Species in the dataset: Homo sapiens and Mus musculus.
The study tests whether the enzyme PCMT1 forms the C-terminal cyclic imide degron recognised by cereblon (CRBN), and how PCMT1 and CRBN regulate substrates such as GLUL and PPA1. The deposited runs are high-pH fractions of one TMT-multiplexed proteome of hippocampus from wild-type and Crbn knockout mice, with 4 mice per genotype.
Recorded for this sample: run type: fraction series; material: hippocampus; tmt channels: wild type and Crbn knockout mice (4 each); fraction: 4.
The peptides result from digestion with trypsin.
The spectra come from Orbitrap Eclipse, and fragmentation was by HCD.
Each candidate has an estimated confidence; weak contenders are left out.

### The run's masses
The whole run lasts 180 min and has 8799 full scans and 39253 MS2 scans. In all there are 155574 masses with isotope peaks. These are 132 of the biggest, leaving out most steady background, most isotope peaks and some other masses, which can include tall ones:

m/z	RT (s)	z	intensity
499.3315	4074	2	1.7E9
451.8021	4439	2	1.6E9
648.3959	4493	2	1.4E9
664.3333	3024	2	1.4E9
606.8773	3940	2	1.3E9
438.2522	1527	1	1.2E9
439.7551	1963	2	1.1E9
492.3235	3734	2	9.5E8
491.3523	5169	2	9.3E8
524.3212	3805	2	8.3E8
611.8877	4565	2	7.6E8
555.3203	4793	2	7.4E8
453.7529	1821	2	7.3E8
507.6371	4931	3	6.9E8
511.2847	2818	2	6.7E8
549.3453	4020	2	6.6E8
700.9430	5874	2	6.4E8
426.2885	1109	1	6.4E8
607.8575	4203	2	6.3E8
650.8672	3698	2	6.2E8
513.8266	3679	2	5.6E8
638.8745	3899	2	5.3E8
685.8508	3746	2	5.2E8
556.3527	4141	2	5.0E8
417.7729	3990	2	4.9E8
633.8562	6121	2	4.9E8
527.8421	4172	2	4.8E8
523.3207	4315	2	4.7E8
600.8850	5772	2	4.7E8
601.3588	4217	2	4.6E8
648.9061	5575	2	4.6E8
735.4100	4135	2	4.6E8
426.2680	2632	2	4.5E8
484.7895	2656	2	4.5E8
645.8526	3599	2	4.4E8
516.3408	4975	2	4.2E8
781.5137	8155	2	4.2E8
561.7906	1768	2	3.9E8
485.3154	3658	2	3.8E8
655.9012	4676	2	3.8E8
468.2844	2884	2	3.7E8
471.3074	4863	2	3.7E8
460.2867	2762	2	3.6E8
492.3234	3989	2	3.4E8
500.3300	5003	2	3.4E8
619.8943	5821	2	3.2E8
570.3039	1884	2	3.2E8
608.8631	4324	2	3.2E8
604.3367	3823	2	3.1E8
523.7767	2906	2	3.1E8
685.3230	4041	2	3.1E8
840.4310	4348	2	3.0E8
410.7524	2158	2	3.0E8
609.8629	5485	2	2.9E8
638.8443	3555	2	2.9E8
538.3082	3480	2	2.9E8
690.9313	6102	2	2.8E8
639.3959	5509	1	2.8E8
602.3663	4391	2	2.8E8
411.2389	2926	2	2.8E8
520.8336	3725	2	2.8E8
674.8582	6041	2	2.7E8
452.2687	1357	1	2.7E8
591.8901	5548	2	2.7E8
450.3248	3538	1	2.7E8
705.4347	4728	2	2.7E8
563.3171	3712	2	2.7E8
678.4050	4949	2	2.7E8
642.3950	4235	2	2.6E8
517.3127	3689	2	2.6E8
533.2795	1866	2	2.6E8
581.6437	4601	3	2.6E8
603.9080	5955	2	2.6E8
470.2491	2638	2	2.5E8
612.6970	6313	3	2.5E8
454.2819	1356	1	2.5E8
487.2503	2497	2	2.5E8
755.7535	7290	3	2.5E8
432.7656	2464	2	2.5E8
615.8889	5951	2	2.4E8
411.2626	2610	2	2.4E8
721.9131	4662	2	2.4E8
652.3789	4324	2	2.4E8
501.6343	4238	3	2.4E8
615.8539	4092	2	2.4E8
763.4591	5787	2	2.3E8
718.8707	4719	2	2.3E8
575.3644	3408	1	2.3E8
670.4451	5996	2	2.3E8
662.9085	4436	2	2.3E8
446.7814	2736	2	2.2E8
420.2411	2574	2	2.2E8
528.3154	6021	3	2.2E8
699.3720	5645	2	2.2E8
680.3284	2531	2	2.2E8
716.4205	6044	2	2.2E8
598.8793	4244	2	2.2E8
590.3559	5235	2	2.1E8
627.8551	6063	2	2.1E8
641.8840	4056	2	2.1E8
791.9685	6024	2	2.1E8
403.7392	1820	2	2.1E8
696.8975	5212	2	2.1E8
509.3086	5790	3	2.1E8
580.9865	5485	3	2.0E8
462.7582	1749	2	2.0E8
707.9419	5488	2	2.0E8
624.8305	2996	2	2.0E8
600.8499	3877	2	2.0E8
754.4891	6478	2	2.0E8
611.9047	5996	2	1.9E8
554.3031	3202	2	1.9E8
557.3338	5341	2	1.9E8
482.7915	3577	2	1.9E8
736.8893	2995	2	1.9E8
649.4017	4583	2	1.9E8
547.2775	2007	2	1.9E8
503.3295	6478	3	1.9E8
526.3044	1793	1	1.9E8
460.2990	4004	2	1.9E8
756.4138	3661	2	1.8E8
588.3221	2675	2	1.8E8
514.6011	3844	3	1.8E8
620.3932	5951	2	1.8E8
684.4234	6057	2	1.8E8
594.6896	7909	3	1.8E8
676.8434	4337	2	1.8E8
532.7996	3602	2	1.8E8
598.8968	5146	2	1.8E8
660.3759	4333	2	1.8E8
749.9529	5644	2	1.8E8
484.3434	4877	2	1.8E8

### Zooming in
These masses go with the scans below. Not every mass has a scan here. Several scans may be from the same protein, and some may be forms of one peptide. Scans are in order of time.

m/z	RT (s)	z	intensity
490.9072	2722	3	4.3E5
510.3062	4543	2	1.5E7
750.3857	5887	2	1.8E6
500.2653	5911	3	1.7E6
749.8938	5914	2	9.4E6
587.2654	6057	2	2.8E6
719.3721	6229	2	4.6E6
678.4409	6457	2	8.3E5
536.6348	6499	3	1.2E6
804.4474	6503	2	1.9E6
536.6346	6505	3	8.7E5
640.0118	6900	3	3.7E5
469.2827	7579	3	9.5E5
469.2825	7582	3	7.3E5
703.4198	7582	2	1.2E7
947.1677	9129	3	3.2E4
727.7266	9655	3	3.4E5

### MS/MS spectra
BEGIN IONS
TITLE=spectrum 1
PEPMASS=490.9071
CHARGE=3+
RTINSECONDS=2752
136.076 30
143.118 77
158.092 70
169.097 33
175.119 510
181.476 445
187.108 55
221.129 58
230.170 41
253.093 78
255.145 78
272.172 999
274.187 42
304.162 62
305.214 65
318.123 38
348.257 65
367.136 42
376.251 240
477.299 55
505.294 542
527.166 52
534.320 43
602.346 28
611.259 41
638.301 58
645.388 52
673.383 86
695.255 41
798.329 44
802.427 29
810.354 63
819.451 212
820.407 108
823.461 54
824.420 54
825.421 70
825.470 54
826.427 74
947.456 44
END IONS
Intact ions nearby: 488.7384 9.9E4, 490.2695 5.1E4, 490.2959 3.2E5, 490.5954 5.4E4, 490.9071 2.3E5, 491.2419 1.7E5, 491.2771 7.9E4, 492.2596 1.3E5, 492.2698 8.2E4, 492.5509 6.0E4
Annotation: 158.09 -> y1-NH3, 169.10 -> internal PA, 175.12 -> y1, 253.09 -> internal HD, 255.15 -> y2-NH3, 272.17 -> y2, 305.21 -> intact tag, 348.26 -> a1, 367.14 -> internal GGHD, 376.25 -> b1, 477.30 -> a2, 505.29 -> b2, 602.35 -> b3, 638.30 -> y6, 645.39 -> a4, 673.38 -> b4, 798.33 -> y7, 947.46 -> b7
Likeliest peptide: (+304.21)-AEPAC(+57.02)GGHDPR
Estimated confidence: firm, 99%

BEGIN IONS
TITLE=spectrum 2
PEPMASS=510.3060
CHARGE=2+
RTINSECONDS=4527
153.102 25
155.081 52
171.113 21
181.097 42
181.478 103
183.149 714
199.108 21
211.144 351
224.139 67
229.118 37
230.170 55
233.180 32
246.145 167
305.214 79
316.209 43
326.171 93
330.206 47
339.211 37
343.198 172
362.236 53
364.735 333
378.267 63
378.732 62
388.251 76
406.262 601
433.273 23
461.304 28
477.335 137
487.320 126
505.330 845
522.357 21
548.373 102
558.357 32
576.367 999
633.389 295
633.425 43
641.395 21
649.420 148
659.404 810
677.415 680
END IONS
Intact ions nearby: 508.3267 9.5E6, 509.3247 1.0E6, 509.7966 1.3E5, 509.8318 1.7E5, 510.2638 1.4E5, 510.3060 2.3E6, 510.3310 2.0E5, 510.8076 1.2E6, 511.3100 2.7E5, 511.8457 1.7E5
Annotation: 171.11 -> internal VA, 181.10 -> internal TP-H2O, 183.15 -> internal PL-CO, 199.11 -> internal TP, 211.14 -> internal PL, 229.12 -> y2-NH3, 246.15 -> y2, 305.21 -> intact tag, 326.17 -> y3-NH3, 343.20 -> y3, 378.27 -> a1, 406.26 -> b1, 477.34 -> a2, 487.32 -> b2-H2O, 505.33 -> b2, 548.37 -> a3, 558.36 -> b3-H2O, 576.37 -> b3, 649.42 -> a4, 659.40 -> b4-H2O, 677.42 -> b4
Likeliest peptide: (+304.21)-TVATPLN
Estimated confidence: firm, 98%

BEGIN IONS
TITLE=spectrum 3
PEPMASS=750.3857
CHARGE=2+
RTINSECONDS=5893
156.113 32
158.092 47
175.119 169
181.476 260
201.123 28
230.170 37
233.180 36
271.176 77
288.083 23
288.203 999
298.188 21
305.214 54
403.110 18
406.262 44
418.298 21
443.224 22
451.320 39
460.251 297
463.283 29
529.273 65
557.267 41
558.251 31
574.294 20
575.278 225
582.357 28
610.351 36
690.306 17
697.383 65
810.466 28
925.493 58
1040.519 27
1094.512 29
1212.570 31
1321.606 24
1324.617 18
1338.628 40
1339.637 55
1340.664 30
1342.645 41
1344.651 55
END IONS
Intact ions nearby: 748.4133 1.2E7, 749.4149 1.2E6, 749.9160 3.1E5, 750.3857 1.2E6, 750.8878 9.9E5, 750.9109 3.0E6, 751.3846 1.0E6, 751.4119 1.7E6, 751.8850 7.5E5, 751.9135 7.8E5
Annotation: 158.09 -> y1-NH3, 175.12 -> y1, 201.12 -> internal SL, 271.18 -> y2-NH3, 288.08 -> internal DN(+0.98)G, 288.20 -> y2, 305.21 -> intact tag, 403.11 -> internal DN(+0.98)GD, 406.26 -> b1, 443.22 -> y4-NH3, 460.25 -> y4, 463.28 -> b2, 557.27 -> y5-H2O, 558.25 -> y5-NH3, 575.28 -> y5, 582.36 -> a3, 610.35 -> b3, 690.31 -> y6, 697.38 -> b4, 810.47 -> b5, 925.49 -> b6, 1040.52 -> b7, 1094.51 -> y10, 1212.57 -> b9
Likeliest peptide: (+304.21)-TGFSLDN(+0.98)GDLR
Estimated confidence: firm, 99%

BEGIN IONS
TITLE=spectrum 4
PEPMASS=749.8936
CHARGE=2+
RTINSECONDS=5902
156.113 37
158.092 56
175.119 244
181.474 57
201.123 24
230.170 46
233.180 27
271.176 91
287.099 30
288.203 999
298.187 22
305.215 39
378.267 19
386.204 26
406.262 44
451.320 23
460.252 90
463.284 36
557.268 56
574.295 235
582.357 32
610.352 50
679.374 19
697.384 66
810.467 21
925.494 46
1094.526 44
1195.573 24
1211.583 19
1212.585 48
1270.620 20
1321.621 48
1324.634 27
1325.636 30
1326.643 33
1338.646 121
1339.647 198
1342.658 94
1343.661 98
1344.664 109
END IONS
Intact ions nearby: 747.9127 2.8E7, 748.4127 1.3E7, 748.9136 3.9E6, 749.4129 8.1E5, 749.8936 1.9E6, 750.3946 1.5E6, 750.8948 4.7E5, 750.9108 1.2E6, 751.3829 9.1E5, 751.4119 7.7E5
Against scan 3, this peptide measures about 0.98 Da lighter. Recurring here: scan 3's b2, b3, b4, b5, b6, y1, y2 and y4. Shifted by that mass: that scan's b9 to 1211.58, y5 to 574.30.
Annotation: 158.09 -> y1-NH3, 175.12 -> y1, 201.12 -> internal SL, 271.18 -> y2-NH3, 287.10 -> internal DNG, 288.20 -> y2, 305.22 -> intact tag, 378.27 -> a1, 386.20 -> y3-NH3, 406.26 -> b1, 460.25 -> y4, 463.28 -> b2, 557.27 -> y5-NH3, 574.30 -> y5, 582.36 -> a3, 610.35 -> b3, 679.37 -> b4-H2O, 697.38 -> b4, 810.47 -> b5, 925.49 -> b6, 1211.58 -> b9
Likeliest peptide: (+304.21)-TGFSLDNGDLR
Estimated confidence: firm, 99%

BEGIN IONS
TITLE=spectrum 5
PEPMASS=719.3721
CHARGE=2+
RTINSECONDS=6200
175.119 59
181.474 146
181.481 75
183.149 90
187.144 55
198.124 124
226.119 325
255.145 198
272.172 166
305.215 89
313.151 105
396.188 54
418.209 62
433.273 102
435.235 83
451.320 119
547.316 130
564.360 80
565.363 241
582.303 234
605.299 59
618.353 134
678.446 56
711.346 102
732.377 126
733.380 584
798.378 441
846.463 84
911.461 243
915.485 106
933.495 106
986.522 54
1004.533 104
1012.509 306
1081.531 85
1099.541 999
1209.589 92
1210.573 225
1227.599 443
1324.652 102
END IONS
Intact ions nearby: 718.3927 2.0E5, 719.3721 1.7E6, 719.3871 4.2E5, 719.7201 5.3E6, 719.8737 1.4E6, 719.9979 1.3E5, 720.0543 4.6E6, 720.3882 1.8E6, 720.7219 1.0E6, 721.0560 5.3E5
Annotation: none made
Likeliest peptide: unknown
Several fragments fit a peptide of similar m/z: (+304.21)-QNADISAMQDTINK(+304.21), 3+, precursor 719.72. Ions: 451.32 -> y1, 547.32 -> b2, 565.36 -> y2, 618.35 -> b3, 678.45 -> y3, 733.38 -> b4, 846.46 -> b5, 933.50 -> b6, 1004.53 -> b7

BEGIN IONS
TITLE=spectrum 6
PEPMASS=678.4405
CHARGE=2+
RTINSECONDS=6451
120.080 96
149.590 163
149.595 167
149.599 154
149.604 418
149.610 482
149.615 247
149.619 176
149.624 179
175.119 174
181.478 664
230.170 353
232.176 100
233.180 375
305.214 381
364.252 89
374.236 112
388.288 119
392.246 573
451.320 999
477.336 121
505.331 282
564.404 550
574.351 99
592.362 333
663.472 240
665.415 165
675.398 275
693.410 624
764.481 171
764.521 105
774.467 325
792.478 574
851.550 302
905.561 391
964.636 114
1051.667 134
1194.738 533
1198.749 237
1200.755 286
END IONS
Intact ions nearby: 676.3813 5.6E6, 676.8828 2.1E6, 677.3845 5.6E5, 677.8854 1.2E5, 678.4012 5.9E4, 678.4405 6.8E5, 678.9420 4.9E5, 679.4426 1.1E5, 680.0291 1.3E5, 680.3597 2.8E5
Annotation: 305.21 -> intact tag, 364.25 -> a1, 392.25 -> b1, 451.32 -> y1, 477.34 -> a2, 505.33 -> b2, 564.40 -> y2, 574.35 -> b3-H2O, 592.36 -> b3, 663.47 -> y3, 665.42 -> a4, 675.40 -> b4-H2O, 693.41 -> b4, 764.48 -> a5, 764.52 -> y4, 774.47 -> b5-H2O, 792.48 -> b5, 851.55 -> y5, 905.56 -> b6, 964.64 -> y6
Likeliest peptide: (+304.21)-SLSTVLK(+304.21)
Estimated confidence: firm, 99%

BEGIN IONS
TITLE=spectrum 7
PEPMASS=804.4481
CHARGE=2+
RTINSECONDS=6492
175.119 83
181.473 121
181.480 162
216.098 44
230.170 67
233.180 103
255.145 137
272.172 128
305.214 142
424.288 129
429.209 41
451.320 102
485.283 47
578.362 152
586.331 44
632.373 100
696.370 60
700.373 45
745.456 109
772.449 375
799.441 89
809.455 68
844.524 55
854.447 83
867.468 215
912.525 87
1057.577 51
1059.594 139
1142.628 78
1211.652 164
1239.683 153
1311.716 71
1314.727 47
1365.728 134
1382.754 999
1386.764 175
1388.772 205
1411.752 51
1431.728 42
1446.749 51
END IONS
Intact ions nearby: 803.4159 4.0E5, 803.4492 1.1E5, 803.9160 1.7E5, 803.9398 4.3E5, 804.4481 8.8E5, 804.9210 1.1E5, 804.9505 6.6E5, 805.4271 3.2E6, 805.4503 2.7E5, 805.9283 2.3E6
Annotation: 175.12 -> y1, 255.15 -> y2-NH3, 272.17 -> y2, 305.21 -> intact tag, 485.28 -> y4, 586.33 -> y5, 632.37 -> b3-CH4SO, 696.37 -> b3, 700.37 -> y6, 745.46 -> b4-CH4SO, 772.45 -> prec-CH4SO++, 799.44 -> y7, 809.46 -> b4, 844.52 -> b5-CH4SO, 912.53 -> y8, 1059.59 -> y9, 1142.63 -> y10-CH4SO
Likeliest peptide: (+304.21)-PM(+15.99)FIVNTNVPR
Estimated confidence: firm, 99%

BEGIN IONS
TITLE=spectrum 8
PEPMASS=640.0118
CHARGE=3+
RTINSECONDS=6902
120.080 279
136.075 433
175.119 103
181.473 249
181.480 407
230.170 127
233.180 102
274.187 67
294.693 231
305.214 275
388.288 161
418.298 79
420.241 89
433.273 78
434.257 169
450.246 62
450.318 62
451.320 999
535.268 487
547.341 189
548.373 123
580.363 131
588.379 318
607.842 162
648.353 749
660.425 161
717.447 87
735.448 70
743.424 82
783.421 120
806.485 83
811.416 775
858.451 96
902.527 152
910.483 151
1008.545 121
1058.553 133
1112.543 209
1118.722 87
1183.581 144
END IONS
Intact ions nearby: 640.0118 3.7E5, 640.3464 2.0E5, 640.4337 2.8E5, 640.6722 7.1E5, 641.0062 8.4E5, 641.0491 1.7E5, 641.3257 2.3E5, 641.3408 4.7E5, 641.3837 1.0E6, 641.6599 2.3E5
Annotation: 120.08 -> imm. F, 136.08 -> imm. Y, 294.69 -> y2++, 305.21 -> intact tag, 420.24 -> b1, 451.32 -> y1, 535.27 -> b2, 588.38 -> y2, 648.35 -> b3, 735.45 -> y3, 783.42 -> a4, 806.49 -> y4, 811.42 -> b4, 910.48 -> b5, 1008.55 -> y6, 1112.54 -> b7, 1183.58 -> b8
Likeliest peptide: (+304.21)-DDLYVSDAFHK(+304.21)
Estimated confidence: firm, 99%

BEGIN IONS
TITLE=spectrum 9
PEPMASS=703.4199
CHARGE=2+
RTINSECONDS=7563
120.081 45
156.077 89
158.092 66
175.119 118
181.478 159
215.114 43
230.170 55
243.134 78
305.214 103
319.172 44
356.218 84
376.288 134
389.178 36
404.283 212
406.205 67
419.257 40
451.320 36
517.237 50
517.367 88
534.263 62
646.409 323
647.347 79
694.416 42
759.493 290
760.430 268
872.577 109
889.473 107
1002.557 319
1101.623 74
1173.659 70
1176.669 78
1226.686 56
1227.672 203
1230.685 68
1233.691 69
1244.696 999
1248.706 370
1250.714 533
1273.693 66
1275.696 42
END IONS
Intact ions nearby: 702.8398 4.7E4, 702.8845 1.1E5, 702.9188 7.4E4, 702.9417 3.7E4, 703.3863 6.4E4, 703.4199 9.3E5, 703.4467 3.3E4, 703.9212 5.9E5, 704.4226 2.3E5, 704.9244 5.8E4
Annotation: 158.09 -> y1-NH3, 175.12 -> y1, 215.11 -> y2-NH3, 243.13 -> internal LE, 305.21 -> intact tag, 319.17 -> y3, 356.22 -> internal LEL, 376.29 -> a1, 389.18 -> y4-NH3, 404.28 -> b1, 406.21 -> y4, 517.24 -> y5-NH3, 517.37 -> b2, 534.26 -> y5, 646.41 -> b3, 647.35 -> y6, 694.42 -> prec-H2O++, 759.49 -> b4, 760.43 -> y7, 872.58 -> b5, 889.47 -> y8, 1002.56 -> y9
Likeliest peptide: (+304.21)-VLELIQSSGR
Estimated confidence: firm, 99%

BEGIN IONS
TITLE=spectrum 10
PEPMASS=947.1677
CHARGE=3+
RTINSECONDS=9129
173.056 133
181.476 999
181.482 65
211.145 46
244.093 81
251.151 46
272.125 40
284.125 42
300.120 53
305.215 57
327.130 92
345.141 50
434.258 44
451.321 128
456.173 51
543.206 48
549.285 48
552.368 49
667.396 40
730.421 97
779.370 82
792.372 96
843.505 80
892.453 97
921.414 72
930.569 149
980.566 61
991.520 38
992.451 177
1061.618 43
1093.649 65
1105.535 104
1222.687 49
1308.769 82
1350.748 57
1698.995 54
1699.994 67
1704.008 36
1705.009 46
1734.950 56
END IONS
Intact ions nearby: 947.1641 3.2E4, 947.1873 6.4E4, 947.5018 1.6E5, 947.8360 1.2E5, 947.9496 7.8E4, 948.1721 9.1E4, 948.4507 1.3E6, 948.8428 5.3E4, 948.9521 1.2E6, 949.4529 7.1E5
Annotation: 272.13 -> internal PSS, 305.22 -> intact tag, 434.26 -> b1, 549.29 -> b2, 730.42 -> y6, 792.37 -> b4, 843.51 -> y7, 921.41 -> b5, 980.57 -> y8, 992.45 -> b6, 1093.65 -> y9, 1105.54 -> b7, 1222.69 -> y10, 1350.75 -> y11, 1734.95 -> y15
Likeliest peptide: (+304.21)-EDQDEALPSSIQELHLLVQNTR
Estimated confidence: firm, 99%

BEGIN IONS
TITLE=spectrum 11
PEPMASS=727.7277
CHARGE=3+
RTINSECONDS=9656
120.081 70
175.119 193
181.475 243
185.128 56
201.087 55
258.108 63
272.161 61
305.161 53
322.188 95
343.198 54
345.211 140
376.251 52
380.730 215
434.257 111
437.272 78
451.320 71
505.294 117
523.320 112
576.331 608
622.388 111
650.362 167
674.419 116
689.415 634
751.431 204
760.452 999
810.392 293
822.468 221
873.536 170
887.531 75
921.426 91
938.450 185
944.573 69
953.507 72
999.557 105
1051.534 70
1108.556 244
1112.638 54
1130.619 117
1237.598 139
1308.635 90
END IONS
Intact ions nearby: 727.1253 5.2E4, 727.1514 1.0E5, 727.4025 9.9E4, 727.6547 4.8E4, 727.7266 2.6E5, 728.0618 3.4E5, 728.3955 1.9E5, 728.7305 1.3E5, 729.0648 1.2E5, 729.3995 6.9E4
Annotation: 120.08 -> imm. F, 175.12 -> y1, 185.13 -> internal AL, 201.09 -> internal AE, 258.11 -> internal AEG, 272.16 -> internal SAL, 305.16 -> y2-NH3, 322.19 -> y2, 434.26 -> b1, 505.29 -> b2, 576.33 -> b3, 650.36 -> y6, 689.42 -> b4, 760.45 -> b5, 810.39 -> y7, 873.54 -> b6, 921.43 -> y8-NH3, 938.45 -> y8, 944.57 -> b7, 1051.53 -> y9, 1108.56 -> y10, 1237.60 -> y11, 1308.64 -> y12
Likeliest peptide: (+304.21)-EAALALAEGLQC(+57.02)GSALFR
Estimated confidence: firm, 99%
Likely co-fragmented peptide: (+304.21)-AFVEAMVNENVSLVISR, 3+, precursor 728.07. Ions: 523.32 -> b2, 622.39 -> b3, 674.42 -> y6, 751.43 -> b4, 822.47 -> b5, 887.53 -> y8, 953.51 -> b6, 1130.62 -> y10

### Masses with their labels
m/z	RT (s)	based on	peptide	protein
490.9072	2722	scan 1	(+304.21)-AEPAC(+57.02)GGHDPR	Pikfyve
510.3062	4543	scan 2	(+304.21)-TVATPLN	Eif4h
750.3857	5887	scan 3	(+304.21)-TGFSLDN(+0.98)GDLR	Nsfl1c
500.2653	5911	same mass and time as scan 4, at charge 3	(+304.21)-TGFSLDNGDLR	Nsfl1c
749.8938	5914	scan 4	(+304.21)-TGFSLDNGDLR	Nsfl1c
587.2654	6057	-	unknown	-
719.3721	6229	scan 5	unknown	-
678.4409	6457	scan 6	(+304.21)-SLSTVLK(+304.21)	Pikfyve
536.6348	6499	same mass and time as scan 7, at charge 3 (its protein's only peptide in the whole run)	(+304.21)-PM(+15.99)FIVNTNVPR	Mif (rests on one peptide)
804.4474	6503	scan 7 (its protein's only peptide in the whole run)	(+304.21)-PM(+15.99)FIVNTNVPR	Mif (rests on one peptide)
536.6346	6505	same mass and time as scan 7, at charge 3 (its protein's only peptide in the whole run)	(+304.21)-PM(+15.99)FIVNTNVPR	Mif (rests on one peptide)
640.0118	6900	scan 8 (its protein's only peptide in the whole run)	(+304.21)-DDLYVSDAFHK(+304.21)	Serpinc1 (rests on one peptide)
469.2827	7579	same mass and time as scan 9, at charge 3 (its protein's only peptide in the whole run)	(+304.21)-VLELIQSSGR	Cmpk2 (rests on one peptide)
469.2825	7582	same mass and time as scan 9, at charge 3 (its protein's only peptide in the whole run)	(+304.21)-VLELIQSSGR	Cmpk2 (rests on one peptide)
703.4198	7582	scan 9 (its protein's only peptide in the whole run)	(+304.21)-VLELIQSSGR	Cmpk2 (rests on one peptide)
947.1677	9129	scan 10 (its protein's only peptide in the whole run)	(+304.21)-EDQDEALPSSIQELHLLVQNTR	Rabep2 (rests on one peptide)
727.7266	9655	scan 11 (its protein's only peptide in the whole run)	(+304.21)-EAALALAEGLQC(+57.02)GSALFR	Dohh (rests on one peptide)

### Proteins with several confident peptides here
- Scans 1 and 6: 2 peptides of 1-phosphatidylinositol 3-phosphate 5-kinase (Pikfyve, Q9Z1T6). These scans cover residues 113-123 and 130-136 of its 2097 residues.